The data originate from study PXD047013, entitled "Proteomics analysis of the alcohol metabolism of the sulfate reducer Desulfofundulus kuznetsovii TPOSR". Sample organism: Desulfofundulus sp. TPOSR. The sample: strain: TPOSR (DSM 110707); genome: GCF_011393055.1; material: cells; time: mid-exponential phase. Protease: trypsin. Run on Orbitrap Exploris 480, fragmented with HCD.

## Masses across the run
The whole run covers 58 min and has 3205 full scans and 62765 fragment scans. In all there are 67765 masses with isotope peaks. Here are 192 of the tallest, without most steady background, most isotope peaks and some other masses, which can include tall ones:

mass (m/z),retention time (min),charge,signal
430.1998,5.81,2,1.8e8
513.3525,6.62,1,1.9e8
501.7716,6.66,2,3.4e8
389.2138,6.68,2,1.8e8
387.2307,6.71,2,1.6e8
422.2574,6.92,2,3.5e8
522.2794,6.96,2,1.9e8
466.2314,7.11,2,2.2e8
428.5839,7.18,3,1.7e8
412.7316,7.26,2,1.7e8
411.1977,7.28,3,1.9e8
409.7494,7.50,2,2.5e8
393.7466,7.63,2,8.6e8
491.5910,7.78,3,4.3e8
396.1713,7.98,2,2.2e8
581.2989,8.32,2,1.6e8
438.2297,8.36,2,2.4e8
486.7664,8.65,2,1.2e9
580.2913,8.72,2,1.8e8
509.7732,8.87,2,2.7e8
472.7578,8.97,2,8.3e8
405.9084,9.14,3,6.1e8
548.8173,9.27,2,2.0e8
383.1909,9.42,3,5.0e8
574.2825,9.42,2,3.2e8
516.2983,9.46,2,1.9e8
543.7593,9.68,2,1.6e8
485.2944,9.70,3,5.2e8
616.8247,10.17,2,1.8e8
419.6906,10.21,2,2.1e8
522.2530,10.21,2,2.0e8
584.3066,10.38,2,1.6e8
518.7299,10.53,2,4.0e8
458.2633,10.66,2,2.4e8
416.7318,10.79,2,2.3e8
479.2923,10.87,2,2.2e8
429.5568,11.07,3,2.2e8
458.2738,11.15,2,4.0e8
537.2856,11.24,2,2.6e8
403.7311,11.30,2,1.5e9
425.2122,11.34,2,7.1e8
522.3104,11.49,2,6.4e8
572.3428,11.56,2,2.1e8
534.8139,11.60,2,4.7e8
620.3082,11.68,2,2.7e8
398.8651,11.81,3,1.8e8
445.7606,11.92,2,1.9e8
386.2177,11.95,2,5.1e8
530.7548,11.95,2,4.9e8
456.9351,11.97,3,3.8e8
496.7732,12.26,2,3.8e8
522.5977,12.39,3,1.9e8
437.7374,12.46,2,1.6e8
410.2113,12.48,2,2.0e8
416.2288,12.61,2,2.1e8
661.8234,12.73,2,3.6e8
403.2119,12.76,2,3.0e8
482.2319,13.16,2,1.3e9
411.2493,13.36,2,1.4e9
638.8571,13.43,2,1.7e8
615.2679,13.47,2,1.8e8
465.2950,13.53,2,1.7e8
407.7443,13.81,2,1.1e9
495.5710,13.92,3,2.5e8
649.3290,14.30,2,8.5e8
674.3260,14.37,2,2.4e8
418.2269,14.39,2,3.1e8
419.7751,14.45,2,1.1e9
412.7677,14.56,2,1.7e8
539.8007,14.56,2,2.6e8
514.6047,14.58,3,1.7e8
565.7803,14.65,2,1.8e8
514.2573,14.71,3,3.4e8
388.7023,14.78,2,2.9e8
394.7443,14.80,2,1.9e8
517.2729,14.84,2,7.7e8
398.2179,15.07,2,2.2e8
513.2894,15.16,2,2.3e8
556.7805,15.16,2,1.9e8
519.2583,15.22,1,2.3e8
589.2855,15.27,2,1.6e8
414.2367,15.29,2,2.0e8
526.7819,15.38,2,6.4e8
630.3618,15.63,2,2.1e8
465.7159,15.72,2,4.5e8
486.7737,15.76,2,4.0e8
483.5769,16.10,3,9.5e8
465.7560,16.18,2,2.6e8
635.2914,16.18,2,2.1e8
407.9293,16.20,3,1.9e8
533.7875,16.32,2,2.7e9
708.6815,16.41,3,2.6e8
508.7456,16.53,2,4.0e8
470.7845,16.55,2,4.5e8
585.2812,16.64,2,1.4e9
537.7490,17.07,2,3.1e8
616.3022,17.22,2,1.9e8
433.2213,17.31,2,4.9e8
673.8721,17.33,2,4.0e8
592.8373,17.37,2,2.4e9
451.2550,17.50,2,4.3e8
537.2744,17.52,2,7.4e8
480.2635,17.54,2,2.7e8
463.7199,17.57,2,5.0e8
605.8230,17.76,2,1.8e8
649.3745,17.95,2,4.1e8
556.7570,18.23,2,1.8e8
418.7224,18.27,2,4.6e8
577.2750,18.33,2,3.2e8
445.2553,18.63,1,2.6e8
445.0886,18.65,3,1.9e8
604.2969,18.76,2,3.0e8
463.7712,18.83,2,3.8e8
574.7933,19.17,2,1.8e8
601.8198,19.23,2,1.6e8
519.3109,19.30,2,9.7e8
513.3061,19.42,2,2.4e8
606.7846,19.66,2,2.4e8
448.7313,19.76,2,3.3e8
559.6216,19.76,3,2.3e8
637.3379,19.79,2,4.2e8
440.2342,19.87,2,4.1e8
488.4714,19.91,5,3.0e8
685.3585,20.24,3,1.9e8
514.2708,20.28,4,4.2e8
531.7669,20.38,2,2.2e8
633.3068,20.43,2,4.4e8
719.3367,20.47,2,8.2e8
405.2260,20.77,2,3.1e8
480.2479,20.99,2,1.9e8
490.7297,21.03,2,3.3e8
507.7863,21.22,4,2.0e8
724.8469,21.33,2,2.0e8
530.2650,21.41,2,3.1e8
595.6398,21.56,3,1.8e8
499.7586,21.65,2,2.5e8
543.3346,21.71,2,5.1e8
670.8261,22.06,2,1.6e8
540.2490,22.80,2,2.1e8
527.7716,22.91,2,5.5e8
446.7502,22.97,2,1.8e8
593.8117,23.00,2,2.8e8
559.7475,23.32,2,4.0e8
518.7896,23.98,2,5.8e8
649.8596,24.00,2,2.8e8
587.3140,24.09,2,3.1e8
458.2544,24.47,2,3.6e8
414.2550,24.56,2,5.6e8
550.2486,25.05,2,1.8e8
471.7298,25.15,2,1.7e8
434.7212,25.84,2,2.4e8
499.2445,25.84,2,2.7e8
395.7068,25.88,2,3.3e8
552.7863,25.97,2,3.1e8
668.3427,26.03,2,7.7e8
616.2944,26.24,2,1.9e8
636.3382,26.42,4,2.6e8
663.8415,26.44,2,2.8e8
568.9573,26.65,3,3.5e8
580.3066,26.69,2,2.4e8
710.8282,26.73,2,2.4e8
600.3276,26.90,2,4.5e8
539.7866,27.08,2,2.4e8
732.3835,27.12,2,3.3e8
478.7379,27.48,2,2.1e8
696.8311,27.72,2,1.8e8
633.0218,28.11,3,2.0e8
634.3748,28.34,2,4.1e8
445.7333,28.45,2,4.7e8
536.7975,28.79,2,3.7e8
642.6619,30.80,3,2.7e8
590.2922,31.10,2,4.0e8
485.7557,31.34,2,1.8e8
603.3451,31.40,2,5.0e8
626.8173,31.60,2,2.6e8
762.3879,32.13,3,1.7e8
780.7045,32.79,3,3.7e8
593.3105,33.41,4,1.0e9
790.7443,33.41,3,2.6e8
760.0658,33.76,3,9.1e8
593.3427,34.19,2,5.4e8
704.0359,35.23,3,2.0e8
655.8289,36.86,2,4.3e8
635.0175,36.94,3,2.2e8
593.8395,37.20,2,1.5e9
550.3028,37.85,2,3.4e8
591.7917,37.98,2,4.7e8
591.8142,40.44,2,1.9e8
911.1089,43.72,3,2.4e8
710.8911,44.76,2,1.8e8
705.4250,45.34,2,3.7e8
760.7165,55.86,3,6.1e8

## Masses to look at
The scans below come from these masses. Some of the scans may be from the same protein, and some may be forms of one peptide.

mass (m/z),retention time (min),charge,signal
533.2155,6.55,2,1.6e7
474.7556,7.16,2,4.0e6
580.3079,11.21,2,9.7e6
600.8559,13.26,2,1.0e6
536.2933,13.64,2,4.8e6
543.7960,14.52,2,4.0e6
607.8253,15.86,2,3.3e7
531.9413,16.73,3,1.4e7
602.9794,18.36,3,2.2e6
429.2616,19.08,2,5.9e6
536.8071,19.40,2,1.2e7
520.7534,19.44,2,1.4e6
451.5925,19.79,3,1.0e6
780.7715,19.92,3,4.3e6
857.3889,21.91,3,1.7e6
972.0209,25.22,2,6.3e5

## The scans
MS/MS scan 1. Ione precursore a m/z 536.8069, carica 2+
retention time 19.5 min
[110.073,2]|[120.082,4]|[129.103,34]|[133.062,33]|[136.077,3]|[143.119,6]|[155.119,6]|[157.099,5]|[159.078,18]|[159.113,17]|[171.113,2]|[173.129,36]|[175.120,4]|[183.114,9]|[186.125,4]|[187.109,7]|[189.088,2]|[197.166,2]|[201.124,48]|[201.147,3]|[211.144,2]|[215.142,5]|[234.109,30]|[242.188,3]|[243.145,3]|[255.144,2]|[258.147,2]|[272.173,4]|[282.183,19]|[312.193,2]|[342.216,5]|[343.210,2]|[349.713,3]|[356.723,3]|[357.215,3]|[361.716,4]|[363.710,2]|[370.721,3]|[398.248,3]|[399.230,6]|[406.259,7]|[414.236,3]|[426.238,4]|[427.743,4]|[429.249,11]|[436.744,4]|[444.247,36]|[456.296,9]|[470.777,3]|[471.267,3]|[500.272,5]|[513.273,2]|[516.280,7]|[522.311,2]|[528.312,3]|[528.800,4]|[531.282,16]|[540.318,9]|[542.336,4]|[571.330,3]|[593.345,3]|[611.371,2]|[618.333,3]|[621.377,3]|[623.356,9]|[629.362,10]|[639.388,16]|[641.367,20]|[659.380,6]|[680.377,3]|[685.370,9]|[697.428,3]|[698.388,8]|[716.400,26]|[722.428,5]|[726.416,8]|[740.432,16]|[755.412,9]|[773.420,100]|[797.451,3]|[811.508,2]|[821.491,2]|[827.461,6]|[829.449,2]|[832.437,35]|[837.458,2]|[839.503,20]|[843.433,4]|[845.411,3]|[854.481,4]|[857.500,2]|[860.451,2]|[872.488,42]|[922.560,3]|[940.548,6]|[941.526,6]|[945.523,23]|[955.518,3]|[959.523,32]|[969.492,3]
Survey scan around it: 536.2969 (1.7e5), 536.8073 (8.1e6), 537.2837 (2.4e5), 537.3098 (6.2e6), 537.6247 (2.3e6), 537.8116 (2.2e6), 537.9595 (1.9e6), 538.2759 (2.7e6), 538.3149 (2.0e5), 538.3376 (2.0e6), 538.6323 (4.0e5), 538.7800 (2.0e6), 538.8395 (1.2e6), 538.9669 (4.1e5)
Ions assigned: y2 (133.06), y3 (234.11), y5 (444.25), y6 (531.28), y7 (659.38), y8 (716.40), y9 (773.42), y10 (872.49), y10++ (436.74), y11 (959.52), b2 (201.12), b4 (357.22), b5 (414.24), b6 (542.34), b7 (629.36), b8 (726.42), b8++ (363.71), b9 (839.50), b10 (940.55), b10++ (470.78), y5-H2O (426.24), y6-H2O (513.27), y7-H2O (641.37), y8-H2O (698.39), y9-H2O (755.41), y10-H2O (854.48), y10-H2O++ (427.74), b2-H2O (183.11), b3-H2O (282.18), b9-H2O (821.49), a2 (173.13), a9 (811.51), VG-CO internal (129.10), VG internal (157.10), TG internal (159.08), SV-CO internal (159.11), GK internal (186.13), SV internal (187.11), PL internal (211.14), LT internal (215.14), GGK internal (243.15), PLT internal (312.19), VGGK internal (342.22)
Assignment: LSVGGKSPLTGG
Est. probability: 0.99

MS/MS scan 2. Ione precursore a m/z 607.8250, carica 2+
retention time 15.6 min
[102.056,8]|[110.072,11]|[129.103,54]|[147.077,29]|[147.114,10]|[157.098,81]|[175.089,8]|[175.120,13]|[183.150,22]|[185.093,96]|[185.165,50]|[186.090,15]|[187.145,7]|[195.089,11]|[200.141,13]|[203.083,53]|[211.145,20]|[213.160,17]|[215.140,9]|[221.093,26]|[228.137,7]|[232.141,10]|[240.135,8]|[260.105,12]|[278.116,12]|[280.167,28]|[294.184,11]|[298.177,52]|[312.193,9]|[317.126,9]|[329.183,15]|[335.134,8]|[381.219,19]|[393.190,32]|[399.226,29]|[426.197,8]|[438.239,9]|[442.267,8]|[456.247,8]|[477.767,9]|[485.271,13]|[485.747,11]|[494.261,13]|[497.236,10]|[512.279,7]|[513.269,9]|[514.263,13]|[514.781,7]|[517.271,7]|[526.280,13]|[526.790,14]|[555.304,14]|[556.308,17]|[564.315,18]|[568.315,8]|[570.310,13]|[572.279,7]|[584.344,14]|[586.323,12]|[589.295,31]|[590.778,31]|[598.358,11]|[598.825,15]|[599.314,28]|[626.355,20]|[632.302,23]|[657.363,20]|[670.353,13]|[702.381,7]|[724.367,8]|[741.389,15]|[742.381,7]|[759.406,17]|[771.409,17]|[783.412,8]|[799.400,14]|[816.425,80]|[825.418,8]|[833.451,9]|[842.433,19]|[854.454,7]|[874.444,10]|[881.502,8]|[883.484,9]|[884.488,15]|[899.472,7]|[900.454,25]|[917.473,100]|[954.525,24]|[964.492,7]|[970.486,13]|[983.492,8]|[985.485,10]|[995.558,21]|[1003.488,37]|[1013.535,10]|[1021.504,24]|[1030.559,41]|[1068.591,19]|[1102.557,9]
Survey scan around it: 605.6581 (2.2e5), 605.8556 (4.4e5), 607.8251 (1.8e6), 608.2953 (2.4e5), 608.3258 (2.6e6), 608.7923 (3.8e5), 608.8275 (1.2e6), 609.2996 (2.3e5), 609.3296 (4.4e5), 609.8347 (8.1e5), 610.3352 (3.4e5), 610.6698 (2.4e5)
Ions assigned: y2 (147.08), y6 (589.30), y7 (702.38), y8 (759.41), y9 (816.43), y10 (917.47), y11 (1030.56), y12++ (564.32), b2 (185.09), b3 (298.18), b4 (399.23), b5 (456.25), b6 (513.27), b7 (626.36), b9 (883.48), b10 (954.53), b10++ (477.77), b12++ (570.31), y8-H2O (741.39), y8-NH3 (742.38), y9-NH3 (799.40), y10-NH3 (900.45), y11-NH3 (1013.54), y12-H2O++ (555.30), b3-H2O (280.17), b4-H2O (381.22), b5-H2O (438.24), b11-NH3++ (526.28), a2 (157.10), a6 (485.27), a7 (598.36), precursor-H2O++ (598.83), precursor-NH3++ (599.31), PL-CO internal (183.15), AN internal (186.09), LT-CO internal (187.15), PL internal (211.15), LT internal (215.14), GGI internal (228.14), PLT-H2O internal (294.18), PLT internal (312.19), KEA internal (329.18), IKEA internal (442.27), imm(E) (102.06)
Assignment: SPLTGGIKEANAG
Est. probability: 0.99

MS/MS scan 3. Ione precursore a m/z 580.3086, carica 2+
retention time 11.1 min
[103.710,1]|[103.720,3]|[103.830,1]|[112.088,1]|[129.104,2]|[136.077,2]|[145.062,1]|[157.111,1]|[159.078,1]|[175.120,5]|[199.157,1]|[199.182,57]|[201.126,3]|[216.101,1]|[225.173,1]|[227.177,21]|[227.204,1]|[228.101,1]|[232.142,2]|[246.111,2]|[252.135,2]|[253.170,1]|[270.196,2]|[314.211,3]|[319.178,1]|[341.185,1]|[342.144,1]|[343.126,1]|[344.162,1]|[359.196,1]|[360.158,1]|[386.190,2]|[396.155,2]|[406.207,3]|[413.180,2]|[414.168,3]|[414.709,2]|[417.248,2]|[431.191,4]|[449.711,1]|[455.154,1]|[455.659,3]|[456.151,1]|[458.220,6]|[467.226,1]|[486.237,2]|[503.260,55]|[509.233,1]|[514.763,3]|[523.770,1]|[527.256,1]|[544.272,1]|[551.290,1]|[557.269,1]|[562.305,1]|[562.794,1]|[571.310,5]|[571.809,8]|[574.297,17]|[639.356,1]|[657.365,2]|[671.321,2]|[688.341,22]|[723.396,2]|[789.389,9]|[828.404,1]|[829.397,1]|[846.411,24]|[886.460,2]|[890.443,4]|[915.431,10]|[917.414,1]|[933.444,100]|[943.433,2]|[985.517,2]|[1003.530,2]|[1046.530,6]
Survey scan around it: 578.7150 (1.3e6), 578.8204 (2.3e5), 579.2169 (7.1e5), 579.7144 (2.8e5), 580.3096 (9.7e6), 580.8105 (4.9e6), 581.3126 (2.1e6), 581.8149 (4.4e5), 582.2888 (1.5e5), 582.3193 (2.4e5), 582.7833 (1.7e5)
Ions assigned: y1 (175.12), y2 (232.14), y3 (319.18), y4 (406.21), y5 (503.26), y6 (574.30), y7 (688.34), y8 (789.39), y9 (846.41), y10 (933.44), y10++ (467.23), y11 (1046.53), y11++ (523.77), b2 (227.18), b3 (314.21), b7 (657.37), y1-H2O (157.11), y5-NH3 (486.24), y6-NH3 (557.27), y7-NH3 (671.32), y8-H2O++ (386.19), y9-H2O (828.40), y9-H2O++ (414.71), y10-H2O (915.43), y10-H2O++ (458.22), y11-H2O++ (514.76), b7-H2O (639.36), a2 (199.18), precursor-H2O++ (571.31), SG internal (145.06), GT internal (159.08), LS internal (201.13), TN internal (216.10), SGT-H2O internal (228.10), SGT internal (246.11), GTNA internal (344.16), LSGT internal (359.20), imm(R-NH3) (112.09)
Assignment: LLSGTNAPSSGR
Est. probability: 0.99

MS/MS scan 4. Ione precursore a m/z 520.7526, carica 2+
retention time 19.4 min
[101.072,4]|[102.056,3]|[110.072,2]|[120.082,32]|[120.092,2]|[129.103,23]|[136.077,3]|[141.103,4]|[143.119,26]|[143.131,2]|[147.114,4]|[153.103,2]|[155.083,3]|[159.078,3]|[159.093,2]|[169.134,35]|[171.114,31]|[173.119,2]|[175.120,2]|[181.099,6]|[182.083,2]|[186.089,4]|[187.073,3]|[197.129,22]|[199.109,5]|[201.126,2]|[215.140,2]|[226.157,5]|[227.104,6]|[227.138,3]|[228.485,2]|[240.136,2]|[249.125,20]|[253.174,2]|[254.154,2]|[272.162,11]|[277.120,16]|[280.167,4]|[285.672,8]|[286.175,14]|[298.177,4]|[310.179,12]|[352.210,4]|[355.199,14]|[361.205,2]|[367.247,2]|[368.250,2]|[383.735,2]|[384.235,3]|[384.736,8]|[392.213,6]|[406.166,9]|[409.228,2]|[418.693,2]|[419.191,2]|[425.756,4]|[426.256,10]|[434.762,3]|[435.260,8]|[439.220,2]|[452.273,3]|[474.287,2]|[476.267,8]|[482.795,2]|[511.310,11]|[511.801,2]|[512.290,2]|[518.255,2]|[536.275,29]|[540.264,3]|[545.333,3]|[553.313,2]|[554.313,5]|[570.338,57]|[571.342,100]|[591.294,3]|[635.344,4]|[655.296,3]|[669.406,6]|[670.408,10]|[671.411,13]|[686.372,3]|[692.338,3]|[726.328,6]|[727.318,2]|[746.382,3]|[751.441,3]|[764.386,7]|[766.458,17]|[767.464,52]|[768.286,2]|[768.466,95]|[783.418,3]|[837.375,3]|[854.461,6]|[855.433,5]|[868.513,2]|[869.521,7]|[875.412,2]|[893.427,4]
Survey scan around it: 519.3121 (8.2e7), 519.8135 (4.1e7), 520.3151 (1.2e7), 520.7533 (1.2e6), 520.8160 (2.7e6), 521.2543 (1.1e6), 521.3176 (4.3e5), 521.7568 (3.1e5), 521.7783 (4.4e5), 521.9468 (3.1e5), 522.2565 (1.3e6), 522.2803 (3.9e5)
Ions assigned: y1 (182.08), y2 (310.18), y3 (439.22), y4 (536.28), y5 (635.34), y6 (764.39), y7 (893.43), b2 (277.12), b3 (406.17), y6-H2O (746.38), y7-H2O (875.41), a2 (249.13), imm(E) (102.06), imm(F) (120.08), imm(Y) (136.08)
Assignment: FEEVPEKY
Est. probability: 0.95

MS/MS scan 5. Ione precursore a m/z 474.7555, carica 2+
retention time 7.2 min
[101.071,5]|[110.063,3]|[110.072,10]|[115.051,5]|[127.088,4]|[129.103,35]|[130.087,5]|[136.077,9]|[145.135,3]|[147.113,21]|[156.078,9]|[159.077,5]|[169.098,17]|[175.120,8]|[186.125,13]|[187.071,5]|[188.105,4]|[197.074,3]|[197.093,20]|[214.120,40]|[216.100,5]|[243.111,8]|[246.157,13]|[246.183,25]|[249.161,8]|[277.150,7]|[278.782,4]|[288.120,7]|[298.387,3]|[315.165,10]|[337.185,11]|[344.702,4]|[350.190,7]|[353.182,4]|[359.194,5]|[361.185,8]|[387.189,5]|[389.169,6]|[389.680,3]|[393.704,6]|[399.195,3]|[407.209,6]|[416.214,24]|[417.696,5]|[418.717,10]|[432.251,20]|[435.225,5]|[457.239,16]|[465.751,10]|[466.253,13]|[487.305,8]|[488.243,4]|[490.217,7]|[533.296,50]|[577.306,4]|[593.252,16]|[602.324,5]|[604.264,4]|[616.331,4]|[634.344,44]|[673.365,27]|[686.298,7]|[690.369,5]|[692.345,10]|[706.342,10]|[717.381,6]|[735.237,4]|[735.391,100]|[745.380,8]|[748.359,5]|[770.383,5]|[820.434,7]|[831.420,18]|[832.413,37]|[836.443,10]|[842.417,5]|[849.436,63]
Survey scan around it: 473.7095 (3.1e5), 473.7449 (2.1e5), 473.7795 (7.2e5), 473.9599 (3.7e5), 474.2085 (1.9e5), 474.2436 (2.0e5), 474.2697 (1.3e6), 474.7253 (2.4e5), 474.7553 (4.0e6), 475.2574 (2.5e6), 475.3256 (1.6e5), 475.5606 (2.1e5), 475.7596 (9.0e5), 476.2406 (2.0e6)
Ions assigned: y1 (147.11), y2 (246.18), y4 (432.25), y5 (533.30), y6 (634.34), y7 (735.39), y8 (849.44), b2 (214.12), b3 (315.17), b4 (416.21), y1-H2O (129.10), y1-NH3 (130.09), y6-H2O (616.33), y7-H2O (717.38), y7-H2O++ (359.19), y8-H2O (831.42), y8-NH3 (832.41), b2-NH3 (197.09), b4-NH3 (399.20), b7-NH3 (686.30), a2 (186.13), precursor-H2O++ (465.75), TG internal (159.08), GE internal (187.07), NT-CO internal (188.11), NT internal (216.10), TGE internal (288.12), TGEV internal (387.19), TTGE internal (389.17)
Assignment: VNTTTGEVK
Est. probability: 0.99

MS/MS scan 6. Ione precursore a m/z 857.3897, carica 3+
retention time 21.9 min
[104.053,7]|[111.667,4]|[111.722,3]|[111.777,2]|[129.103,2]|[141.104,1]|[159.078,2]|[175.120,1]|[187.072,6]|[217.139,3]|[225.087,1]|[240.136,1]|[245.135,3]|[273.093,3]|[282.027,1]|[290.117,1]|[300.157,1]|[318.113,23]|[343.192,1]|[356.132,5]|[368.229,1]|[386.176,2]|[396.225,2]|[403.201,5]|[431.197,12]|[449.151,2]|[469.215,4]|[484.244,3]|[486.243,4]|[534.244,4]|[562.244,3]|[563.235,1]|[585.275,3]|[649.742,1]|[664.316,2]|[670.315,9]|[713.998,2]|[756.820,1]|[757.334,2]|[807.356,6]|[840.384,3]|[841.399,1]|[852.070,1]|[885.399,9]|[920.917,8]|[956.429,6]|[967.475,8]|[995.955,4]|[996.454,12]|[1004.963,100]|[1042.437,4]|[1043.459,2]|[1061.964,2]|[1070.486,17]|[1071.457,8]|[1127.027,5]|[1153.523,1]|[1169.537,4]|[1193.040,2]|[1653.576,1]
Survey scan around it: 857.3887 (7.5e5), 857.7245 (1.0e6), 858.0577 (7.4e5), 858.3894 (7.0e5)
Ions assigned: y1 (175.12), y9 (967.48), y9++ (484.24), y11 (1169.54), y11++ (585.28), y14++ (756.82), y15++ (807.36), y17++ (885.40), y18++ (920.92), y19++ (956.43), y20++ (1004.96), y21++ (1070.49), y22++ (1127.03), b2 (187.07), b3 (318.11), b4 (431.20), b5 (562.24), y20-H2O++ (995.96), y20-NH3++ (996.45), y21-NH3++ (1061.96), b9-H2O (840.38), a2 (159.08), a3 (290.12), a4 (403.20), a5 (534.24), ML-CO internal (217.14), PAA internal (240.14), ML internal (245.14), PAAGV internal (396.23), imm(M) (104.05)
Assignment: GEMLMPAAGVTNNDSDGNSSRYAGR
Est. probability: 0.99

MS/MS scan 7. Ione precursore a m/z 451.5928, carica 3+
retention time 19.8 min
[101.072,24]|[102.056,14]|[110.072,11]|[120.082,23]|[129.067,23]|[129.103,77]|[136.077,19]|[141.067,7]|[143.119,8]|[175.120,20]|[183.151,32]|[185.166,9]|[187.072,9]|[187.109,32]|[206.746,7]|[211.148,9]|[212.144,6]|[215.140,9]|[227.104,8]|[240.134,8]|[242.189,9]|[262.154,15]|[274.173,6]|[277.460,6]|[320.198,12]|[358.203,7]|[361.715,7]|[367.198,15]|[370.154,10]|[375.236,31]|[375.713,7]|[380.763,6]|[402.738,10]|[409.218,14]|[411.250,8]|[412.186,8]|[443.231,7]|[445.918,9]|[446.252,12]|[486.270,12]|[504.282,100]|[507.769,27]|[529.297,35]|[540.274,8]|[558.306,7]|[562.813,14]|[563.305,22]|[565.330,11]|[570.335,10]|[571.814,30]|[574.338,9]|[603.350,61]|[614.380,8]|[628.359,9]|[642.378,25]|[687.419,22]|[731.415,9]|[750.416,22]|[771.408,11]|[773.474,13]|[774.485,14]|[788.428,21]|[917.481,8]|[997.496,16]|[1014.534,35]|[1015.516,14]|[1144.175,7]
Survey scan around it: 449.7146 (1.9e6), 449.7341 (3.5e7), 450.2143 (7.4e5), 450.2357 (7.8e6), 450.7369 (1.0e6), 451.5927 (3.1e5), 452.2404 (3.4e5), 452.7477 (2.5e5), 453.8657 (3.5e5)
Ions assigned: y1 (175.12), y2 (262.15), y3 (375.24), y4 (504.28), y5 (603.35), y6 (731.42), y7 (788.43), y8 (917.48), y9 (1014.53), y9++ (507.77), y10++ (571.81), y11++ (628.36), b2 (211.15), b5 (565.33), b7 (750.42), b7++ (375.71), y3-NH3 (358.20), y4-H2O (486.27), y7-NH3 (771.41), y9-NH3 (997.50), y10-H2O++ (562.81), y10-NH3++ (563.31), b5-H2O++ (274.17), b7-NH3++ (367.20), a2 (183.15), precursor-NH3+++ (445.92), EG internal (187.07), PE internal (227.10), LK internal (242.19), PEGQ internal (412.19), imm(Q) (101.07), imm(E) (102.06), precursor-NH3+++ isotope (446.25)
Assignment: PLKPEGQVELSR
Est. probability: 0.99

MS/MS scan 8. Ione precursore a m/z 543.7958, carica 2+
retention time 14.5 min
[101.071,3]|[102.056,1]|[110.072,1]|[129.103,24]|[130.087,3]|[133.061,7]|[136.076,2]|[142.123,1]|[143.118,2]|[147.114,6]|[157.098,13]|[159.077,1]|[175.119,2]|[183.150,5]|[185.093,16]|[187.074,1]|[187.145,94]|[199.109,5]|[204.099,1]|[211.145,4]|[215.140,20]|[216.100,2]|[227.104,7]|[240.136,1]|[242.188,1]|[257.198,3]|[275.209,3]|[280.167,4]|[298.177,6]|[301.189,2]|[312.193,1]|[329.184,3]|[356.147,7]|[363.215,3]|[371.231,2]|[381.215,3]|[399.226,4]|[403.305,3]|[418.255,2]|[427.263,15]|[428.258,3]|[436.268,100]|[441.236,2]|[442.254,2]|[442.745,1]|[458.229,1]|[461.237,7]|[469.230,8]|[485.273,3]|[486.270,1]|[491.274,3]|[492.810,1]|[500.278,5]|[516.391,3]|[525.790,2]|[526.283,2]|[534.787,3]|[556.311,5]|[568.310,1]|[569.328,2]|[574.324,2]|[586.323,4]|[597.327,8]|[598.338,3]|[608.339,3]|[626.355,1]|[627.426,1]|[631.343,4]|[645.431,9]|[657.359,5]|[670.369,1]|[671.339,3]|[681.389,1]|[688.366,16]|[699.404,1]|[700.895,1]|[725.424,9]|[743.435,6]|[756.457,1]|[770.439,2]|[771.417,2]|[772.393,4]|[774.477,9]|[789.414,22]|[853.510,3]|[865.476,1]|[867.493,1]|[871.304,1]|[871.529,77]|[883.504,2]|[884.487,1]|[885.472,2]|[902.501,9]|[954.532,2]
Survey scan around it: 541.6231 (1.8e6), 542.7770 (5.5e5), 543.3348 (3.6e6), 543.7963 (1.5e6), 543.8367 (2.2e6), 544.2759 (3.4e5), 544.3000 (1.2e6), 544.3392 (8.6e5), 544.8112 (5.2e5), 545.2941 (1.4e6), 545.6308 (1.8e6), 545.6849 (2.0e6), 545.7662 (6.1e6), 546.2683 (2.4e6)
Relative to scan 2, the neutral mass is about 128.06 Da lighter. Shared peaks include that scan's b2, b3, b4, b7 and b10. Shifted by that mass: that scan's y6 to 461.24 (y4 here), y7 to 574.32 (y5 here), y8 to 631.34 (y6 here), y9 to 688.37 (y7 here), y10 to 789.41 (y8 here).
Ions assigned: y1 (133.06), y2 (204.10), y4 (461.24), y5 (574.32), y6 (631.34), y7 (688.37), y8 (789.41), y9 (902.50), y10++ (500.28), b2 (185.09), b3 (298.18), b4 (399.23), b7 (626.36), b9++ (442.25), b10 (954.53), y2-NH3 (187.07), y5-H2O (556.31), y7-NH3 (671.34), y8-NH3 (772.39), y9-H2O (884.49), y9-NH3 (885.47), y9-H2O++ (442.75), y10-H2O++ (491.27), b3-H2O (280.17), b4-H2O (381.22), b7-H2O (608.34), b9-H2O (865.48), a2 (157.10), a4 (371.23), precursor-H2O++ (534.79), TGG internal (216.10), PLT internal (312.19), KEA internal (329.18), imm(E) (102.06)
Assignment: SPLTGGIKEAN
Est. probability: 0.99

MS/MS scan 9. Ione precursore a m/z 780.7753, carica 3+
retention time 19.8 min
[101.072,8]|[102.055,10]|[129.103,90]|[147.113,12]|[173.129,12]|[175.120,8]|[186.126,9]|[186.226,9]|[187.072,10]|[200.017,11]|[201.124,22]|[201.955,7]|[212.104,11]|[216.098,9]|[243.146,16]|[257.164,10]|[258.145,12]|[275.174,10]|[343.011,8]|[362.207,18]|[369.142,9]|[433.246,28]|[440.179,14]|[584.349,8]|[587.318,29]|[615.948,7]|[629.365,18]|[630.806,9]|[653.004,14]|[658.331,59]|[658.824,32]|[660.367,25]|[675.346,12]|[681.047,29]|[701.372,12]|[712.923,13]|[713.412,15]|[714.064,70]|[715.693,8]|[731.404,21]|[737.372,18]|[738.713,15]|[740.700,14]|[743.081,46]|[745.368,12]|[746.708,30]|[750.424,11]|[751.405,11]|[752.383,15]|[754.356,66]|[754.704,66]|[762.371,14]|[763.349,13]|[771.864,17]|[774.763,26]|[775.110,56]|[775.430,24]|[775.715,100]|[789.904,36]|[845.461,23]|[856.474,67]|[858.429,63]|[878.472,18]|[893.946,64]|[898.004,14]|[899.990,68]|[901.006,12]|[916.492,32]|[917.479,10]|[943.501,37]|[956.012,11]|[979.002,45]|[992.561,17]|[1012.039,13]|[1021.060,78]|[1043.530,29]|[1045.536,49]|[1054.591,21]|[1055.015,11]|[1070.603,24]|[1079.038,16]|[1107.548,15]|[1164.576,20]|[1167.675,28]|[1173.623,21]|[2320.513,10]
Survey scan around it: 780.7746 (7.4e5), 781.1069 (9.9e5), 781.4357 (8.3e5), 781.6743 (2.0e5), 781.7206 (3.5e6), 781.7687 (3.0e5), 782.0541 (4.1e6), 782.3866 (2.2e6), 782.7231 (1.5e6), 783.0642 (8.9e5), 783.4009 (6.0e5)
Compared with scan 1, this peptide measures about 1267.70 Da heavier. Recurring here: scan 1's b2 and b7. Shifted by that mass, divided by the ion's charge: that scan's y10++ to 1070.60 (y23++ here).
Ions assigned: y1 (147.11), y2 (275.17), y3 (362.21), y4 (433.25), y7 (660.37), y8 (731.40), y9 (845.46), y10 (916.49), y11 (1045.54), y12 (1173.62), y12++ (587.32), y16++ (751.41), y18++ (856.47), y19++ (899.99), y21++ (992.56), y22++ (1021.06), y22+++ (681.05), y23++ (1070.60), y23+++ (714.06), y24+++ (743.08), b2 (201.12), b7 (629.37), b12 (1054.59), b13 (1167.68), b13++ (584.35), b15++ (712.92), b20++ (898.00), y1-H2O (129.10), y2-H2O (257.16), y2-NH3 (258.15), y22-H2O++ (1012.04), a2 (173.13), precursor-H2O+++ (774.76), precursor-NH3+++ (775.11), TGG internal (216.10), GGK internal (243.15), imm(Q) (101.07), imm(E) (102.06)
Assignment: LSVGGKSPLTGGIKEANAGGIASQK
Est. probability: 0.99

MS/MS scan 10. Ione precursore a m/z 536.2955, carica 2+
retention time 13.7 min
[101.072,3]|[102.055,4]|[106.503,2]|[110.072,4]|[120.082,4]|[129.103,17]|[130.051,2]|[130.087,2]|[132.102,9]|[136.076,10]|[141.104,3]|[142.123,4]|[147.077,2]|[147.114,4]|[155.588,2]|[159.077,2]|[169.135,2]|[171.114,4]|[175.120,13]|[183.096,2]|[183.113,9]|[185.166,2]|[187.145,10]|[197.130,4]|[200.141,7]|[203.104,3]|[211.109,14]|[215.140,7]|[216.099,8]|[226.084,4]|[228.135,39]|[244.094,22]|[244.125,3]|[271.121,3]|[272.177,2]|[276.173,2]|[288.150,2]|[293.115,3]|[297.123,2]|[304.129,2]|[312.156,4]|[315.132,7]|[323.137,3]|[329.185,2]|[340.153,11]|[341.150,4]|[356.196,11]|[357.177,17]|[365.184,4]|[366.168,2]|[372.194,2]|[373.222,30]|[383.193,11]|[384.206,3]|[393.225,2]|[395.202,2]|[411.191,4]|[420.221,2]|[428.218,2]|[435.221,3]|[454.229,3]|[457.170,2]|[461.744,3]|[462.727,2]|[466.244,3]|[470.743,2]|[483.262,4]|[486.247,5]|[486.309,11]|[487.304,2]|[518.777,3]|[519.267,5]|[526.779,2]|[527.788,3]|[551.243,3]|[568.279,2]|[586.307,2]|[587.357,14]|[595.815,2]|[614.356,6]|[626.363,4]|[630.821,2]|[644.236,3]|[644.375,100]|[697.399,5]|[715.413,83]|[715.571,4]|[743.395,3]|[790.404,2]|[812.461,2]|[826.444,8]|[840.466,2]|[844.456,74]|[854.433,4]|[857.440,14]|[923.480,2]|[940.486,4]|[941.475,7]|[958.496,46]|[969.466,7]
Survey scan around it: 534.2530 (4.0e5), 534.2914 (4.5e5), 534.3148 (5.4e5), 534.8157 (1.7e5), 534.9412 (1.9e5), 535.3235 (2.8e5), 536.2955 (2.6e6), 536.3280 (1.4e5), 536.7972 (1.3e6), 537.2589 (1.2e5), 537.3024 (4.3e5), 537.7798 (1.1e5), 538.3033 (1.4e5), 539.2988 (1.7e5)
Ions assigned: y1 (175.12), y3 (373.22), y4 (486.31), y5 (587.36), y6 (644.38), y7 (715.41), y8 (844.46), y9 (958.50), b2 (228.14), b3 (357.18), b4 (428.22), y3-NH3 (356.20), y6-H2O (626.36), y7-H2O (697.40), y8-H2O (826.44), y9-H2O (940.49), y9-NH3 (941.48), y9-H2O++ (470.74), b2-NH3 (211.11), b3-NH3 (340.15), b4-NH3 (411.19), b6-H2O (568.28), a2 (200.14), a3 (329.19), precursor-NH3++ (527.79), GT internal (159.08), TL-CO internal (187.15), TL-H2O internal (197.13), TL internal (215.14), NE-CO internal (216.10), NE-H2O internal (226.08), NE internal (244.09), NEA-H2O internal (297.12), NEA internal (315.13), imm(E) (102.06)
Assignment: INEAGTLPTR
Est. probability: 0.99

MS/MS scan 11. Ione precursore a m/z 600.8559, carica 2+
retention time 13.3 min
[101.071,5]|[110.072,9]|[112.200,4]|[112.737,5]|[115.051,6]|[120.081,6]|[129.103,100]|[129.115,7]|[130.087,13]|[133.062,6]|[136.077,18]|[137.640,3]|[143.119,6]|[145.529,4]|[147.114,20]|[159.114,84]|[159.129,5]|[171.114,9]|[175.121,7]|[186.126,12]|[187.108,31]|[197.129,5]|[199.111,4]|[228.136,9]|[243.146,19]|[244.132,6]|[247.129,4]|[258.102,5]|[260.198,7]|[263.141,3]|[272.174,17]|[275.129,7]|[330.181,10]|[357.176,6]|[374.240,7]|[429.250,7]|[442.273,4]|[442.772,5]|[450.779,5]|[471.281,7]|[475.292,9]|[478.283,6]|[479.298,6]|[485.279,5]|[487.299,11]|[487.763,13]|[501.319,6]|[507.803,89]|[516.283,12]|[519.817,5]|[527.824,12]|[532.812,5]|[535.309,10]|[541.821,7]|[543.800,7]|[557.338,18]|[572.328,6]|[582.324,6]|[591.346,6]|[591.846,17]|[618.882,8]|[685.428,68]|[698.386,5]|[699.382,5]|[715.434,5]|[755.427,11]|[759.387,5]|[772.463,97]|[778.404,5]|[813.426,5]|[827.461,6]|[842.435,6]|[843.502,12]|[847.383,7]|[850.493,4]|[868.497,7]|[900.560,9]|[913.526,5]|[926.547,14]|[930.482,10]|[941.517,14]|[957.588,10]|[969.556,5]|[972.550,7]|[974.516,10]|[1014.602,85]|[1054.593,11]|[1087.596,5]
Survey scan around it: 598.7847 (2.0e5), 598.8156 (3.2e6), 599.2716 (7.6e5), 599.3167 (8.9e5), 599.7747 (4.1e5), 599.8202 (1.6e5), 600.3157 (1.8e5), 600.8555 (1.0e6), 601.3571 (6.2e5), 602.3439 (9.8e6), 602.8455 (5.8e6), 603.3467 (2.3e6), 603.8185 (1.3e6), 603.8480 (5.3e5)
Ions assigned: y1 (147.11), y2 (260.20), y4 (374.24), y5 (475.29), y7 (685.43), y8 (772.46), y9 (900.56), y9++ (450.78), y10 (957.59), y10++ (479.30), y11 (1014.60), y11++ (507.80), y12++ (557.34), b2 (187.11), b3 (244.13), b5 (429.25), b6 (516.28), b9 (827.46), b11 (941.52), b12 (1054.59), y1-H2O (129.10), y1-NH3 (130.09), y8-NH3 (755.43), y9-NH3++ (442.27), a2 (159.11), precursor-H2O++ (591.85), GG internal (115.05), GI-CO internal (143.12), GI internal (171.11), GK internal (186.13), GGI internal (228.14), GGK internal (243.15), GGKS internal (330.18)
Assignment: SVGGKSPLTGGIK
Est. probability: 0.99

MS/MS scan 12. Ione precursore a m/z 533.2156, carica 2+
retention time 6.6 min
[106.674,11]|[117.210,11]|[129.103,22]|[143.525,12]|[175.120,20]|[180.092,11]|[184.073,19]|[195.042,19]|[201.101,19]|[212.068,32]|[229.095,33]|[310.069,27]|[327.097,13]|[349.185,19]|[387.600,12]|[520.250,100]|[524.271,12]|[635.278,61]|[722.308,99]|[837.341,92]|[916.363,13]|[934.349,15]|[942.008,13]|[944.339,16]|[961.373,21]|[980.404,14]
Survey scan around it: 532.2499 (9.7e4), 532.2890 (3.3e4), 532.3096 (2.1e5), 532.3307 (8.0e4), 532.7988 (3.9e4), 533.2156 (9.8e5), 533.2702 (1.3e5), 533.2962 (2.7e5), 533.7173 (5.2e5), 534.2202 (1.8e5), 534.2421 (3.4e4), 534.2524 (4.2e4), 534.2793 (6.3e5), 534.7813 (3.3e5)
Ions assigned: y1 (175.12), y3 (349.19), y5 (520.25), y6 (635.28), y7 (722.31), y8 (837.34), b2 (229.10), y9-NH3 (934.35), b2-NH3 (212.07), b3-NH3 (327.10), a2 (201.10)
Assignment: NNDSDGNSSR
Est. probability: 0.99

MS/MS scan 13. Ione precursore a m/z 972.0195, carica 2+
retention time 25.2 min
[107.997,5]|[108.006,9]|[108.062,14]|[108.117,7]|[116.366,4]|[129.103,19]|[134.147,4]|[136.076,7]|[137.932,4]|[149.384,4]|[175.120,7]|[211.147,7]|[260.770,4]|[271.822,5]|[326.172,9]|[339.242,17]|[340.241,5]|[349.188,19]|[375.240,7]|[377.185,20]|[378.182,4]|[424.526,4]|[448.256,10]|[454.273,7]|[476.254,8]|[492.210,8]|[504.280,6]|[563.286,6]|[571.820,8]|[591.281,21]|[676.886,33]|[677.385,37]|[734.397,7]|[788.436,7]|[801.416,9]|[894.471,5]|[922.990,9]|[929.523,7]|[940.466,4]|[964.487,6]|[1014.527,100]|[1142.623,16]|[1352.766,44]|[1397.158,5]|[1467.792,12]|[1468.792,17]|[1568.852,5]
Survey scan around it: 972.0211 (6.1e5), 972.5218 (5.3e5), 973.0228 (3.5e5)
Against scan 7, the neutral mass is about 590.27 Da heavier. The peaks in common include that scan's y1, y3, y4, y7, y9 and y10++. Moved by the same mass: scan 7's b2 to 801.42 (b8 here).
Ions assigned: y1 (175.12), y3 (375.24), y4 (504.28), y7 (788.44), y9 (1014.53), y10 (1142.62), y10++ (571.82), y12 (1352.77), y12++ (676.89), y13 (1467.79), y13++ (734.40), b4 (377.19), b5 (476.25), b6 (591.28), b8 (801.42), b9 (929.52), a2 (129.10), a4 (349.19), a5 (448.26), a6 (563.29), PL internal (211.15), DPL internal (326.17), PLK internal (339.24), DPLK internal (454.27), imm(Y) (136.08), y12++ isotope (677.39), y13 isotope (1468.79)
Assignment: VGGYVDPLKPEGQVELSR
Est. probability: 0.99

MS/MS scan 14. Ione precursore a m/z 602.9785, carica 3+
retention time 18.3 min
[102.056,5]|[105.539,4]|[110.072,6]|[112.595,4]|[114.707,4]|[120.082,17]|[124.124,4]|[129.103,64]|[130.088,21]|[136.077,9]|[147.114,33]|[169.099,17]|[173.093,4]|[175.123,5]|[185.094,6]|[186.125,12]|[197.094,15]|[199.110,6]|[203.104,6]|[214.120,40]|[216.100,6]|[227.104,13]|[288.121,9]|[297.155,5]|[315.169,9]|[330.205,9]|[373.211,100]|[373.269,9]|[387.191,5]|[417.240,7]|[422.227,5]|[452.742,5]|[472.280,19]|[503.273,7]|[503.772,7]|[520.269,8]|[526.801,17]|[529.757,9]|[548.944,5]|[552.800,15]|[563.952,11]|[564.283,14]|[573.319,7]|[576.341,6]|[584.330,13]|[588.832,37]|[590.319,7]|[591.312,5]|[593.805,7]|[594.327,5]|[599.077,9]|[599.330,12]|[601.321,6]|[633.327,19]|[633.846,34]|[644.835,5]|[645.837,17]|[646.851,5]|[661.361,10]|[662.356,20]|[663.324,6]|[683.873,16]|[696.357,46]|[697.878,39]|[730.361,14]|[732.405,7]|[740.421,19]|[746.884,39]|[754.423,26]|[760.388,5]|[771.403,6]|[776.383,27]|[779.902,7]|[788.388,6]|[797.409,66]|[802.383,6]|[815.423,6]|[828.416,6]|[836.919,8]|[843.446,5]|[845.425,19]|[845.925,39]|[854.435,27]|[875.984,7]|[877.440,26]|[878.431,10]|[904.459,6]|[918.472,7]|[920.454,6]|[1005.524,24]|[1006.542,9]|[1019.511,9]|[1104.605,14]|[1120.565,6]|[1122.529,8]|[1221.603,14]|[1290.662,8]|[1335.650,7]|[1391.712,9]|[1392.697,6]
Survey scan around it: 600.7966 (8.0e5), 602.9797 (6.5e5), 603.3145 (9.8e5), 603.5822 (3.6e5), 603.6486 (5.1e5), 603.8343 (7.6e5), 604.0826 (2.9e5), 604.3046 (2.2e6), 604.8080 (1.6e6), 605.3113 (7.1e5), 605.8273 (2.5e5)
Relative to scan 5, this peptide measures about 858.42 Da heavier. Shared peaks include scan 5's b2, b3 and y1. Shifted by that mass: that scan's y2 to 1104.61 (y9 here), y4 to 1290.66 (y11 here), y5 to 1391.71 (y12 here).
Ions assigned: y1 (147.11), y3 (373.21), y4 (472.28), y5 (601.32), y6 (730.36), y7 (877.44), y8 (1005.52), y8++ (503.27), y9 (1104.61), y9++ (552.80), y11 (1290.66), y11++ (645.84), y12 (1391.71), y12++ (696.36), y13++ (746.88), y14++ (797.41), y15++ (854.44), b2 (214.12), b3 (315.17), b12 (1335.65), y1-H2O (129.10), y1-NH3 (130.09), y15-H2O++ (845.43), y15-NH3++ (845.93), b2-NH3 (197.09), b3-H2O (297.16), a2 (186.13), TT-H2O internal (185.09), PE-CO internal (199.11), TT internal (203.10), NT internal (216.10), PE internal (227.10), TGE internal (288.12), TGEV internal (387.19), imm(E) (102.06), imm(F) (120.08), y8++ isotope (503.77)
Assignment: VNTTTGEVKFEEVPEK
Est. probability: 0.99

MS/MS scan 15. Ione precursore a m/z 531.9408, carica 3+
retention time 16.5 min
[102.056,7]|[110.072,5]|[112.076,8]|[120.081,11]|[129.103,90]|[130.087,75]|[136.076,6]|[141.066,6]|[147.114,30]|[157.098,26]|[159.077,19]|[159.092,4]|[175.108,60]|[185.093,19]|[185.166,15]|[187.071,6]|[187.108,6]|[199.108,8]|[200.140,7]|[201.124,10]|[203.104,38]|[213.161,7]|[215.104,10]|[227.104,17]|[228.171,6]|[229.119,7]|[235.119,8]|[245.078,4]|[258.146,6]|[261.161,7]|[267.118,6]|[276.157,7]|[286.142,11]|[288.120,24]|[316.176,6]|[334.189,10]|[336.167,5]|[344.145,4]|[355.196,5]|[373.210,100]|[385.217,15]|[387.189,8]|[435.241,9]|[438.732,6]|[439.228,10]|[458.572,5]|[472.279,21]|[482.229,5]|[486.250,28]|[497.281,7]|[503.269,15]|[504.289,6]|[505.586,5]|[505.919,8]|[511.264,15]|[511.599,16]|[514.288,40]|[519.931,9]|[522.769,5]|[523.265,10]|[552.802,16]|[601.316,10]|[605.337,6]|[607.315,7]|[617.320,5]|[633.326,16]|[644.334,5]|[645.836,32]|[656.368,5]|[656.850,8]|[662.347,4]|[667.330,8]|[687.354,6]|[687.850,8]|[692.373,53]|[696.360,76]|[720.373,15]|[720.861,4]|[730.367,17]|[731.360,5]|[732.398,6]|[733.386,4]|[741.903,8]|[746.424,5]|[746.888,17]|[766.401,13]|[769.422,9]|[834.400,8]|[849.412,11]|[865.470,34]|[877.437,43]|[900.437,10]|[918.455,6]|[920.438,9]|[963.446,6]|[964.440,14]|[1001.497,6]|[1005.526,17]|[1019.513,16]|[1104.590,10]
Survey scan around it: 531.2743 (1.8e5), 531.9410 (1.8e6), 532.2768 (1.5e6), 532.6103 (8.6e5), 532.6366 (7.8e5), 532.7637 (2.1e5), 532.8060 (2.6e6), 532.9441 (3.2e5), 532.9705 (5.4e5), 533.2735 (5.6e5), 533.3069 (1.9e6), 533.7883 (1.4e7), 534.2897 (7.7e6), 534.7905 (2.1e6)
Compared with scan 14, this peptide measures about 213.11 Da lighter. The peaks in common include scan 14's y7, y8, y8++, y9, y9++, y11++, y12++ and y13++.
Ions assigned: y1 (147.11), y2 (276.16), y3 (373.21), y3++ (187.11), y4 (472.28), y5 (601.32), y6 (730.37), y7 (877.44), y8 (1005.53), y8++ (503.27), y9 (1104.59), y9++ (552.80), y10++ (617.32), y11++ (645.84), y12++ (696.36), y13++ (746.89), b2 (203.10), y1-H2O (129.10), y1-NH3 (130.09), y2-H2O (258.15), y3-H2O (355.20), y12-H2O++ (687.35), y12-NH3++ (687.85), b2-H2O (185.09), b3-H2O (286.14), a2 (175.11), TG-H2O internal (141.07), TG internal (159.08), GE internal (187.07), PE-CO internal (199.11), EV-CO internal (201.12), PE internal (227.10), VK internal (228.17), EV internal (229.12), TGE internal (288.12), TGEV internal (387.19), imm(E) (102.06), imm(F) (120.08)
Assignment: TTTGEVKFEEVPEK
Est. probability: 0.99

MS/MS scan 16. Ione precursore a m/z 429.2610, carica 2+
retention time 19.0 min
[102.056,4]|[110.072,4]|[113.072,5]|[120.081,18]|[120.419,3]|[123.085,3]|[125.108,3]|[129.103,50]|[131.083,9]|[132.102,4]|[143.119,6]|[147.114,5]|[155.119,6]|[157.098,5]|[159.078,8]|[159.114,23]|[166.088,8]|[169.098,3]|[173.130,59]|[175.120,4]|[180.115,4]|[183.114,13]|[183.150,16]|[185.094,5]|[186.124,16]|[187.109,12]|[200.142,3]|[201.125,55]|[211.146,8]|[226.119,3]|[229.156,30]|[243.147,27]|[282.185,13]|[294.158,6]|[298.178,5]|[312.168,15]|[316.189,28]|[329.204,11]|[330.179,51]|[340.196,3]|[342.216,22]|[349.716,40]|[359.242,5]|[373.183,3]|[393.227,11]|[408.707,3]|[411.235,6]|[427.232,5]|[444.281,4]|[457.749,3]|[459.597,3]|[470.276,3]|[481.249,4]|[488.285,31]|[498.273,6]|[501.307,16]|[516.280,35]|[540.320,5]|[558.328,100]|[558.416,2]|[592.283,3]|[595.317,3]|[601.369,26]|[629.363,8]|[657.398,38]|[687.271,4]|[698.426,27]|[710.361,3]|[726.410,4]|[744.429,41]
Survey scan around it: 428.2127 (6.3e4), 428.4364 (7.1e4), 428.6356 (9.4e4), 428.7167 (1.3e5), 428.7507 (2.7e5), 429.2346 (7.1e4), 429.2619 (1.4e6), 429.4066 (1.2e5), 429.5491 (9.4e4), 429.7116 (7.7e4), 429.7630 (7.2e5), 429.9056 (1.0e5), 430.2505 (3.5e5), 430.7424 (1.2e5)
Against scan 1, this peptide measures about 215.09 Da lighter. The peaks in common include scan 1's b2 and b7. Shifted by that mass: scan 1's y5 to 229.16 (y2 here), y6 to 316.19 (y3 here), y7 to 444.28 (y4 here), y8 to 501.31 (y5 here), y9 to 558.33 (y6 here).
Ions assigned: y1 (132.10), y2 (229.16), y3 (316.19), y4 (444.28), y5 (501.31), y6 (558.33), y7 (657.40), y7++ (329.20), y8 (744.43), b2 (201.13), b7 (629.36), y2-H2O (211.15), y3-H2O (298.18), y6-H2O (540.32), b2-H2O (183.11), b3-H2O (282.19), a2 (173.13), a7 (601.37), VG-CO internal (129.10), VG internal (157.10), SV-CO internal (159.11), SV-H2O internal (169.10), SP internal (185.09), GK internal (186.12), SV internal (187.11), GGK internal (243.15), GGKS internal (330.18), VGGK internal (342.22)
Assignment: LSVGGKSPL
Est. probability: 0.99

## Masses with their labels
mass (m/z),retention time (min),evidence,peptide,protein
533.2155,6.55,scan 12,NNDSDGNSSR,a variant or close relative of Aldehyde:ferredoxin oxidoreductase (A0A1M6EA57)
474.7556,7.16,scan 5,VNTTTGEVK,Aldehyde:ferredoxin oxidoreductase (A0A1M6EA57)
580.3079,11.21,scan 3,LLSGTNAPSSGR,Aldehyde:ferredoxin oxidoreductase (A0A1M6EA57)
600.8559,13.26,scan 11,SVGGKSPLTGGIK,Aldehyde:ferredoxin oxidoreductase (A0A1M6EA57)
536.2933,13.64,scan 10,INEAGTLPTR,a variant or close relative of Aldehyde:ferredoxin oxidoreductase (A0A1M6EA57)
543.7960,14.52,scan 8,SPLTGGIKEAN,Aldehyde:ferredoxin oxidoreductase (A0A1M6EA57)
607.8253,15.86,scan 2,SPLTGGIKEANAG,Aldehyde:ferredoxin oxidoreductase (A0A1M6EA57)
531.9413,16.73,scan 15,TTTGEVKFEEVPEK,Aldehyde:ferredoxin oxidoreductase (A0A1M6EA57)
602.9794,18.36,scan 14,VNTTTGEVKFEEVPEK,Aldehyde:ferredoxin oxidoreductase (A0A1M6EA57)
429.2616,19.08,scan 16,LSVGGKSPL,Aldehyde:ferredoxin oxidoreductase (A0A1M6EA57)
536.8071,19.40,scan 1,LSVGGKSPLTGG,Aldehyde:ferredoxin oxidoreductase (A0A1M6EA57)
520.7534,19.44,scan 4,FEEVPEKY,Aldehyde:ferredoxin oxidoreductase (A0A1M6EA57)
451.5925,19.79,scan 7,PLKPEGQVELSR,a variant or close relative of Aldehyde:ferredoxin oxidoreductase (A0A1M6EA57)
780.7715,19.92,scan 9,LSVGGKSPLTGGIKEANAGGIASQK,Aldehyde:ferredoxin oxidoreductase (A0A1M6EA57)
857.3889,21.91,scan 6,GEMLMPAAGVTNNDSDGNSSRYAGR,a variant or close relative of Aldehyde:ferredoxin oxidoreductase (A0A1M6EA57)
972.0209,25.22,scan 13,VGGYVDPLKPEGQVELSR,a variant or close relative of Aldehyde:ferredoxin oxidoreductase (A0A1M6EA57)

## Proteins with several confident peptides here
- Scans 1, 2, 3, 4, 5, 6, 7, 8, 9, 10, 11, 12, 13, 14, 15 and 16: 16 peptides of Aldehyde:ferredoxin oxidoreductase (SAMN02745219_01163, A0A1M6EA57, Desulfofundulus thermosubterraneus) or of its close relatives.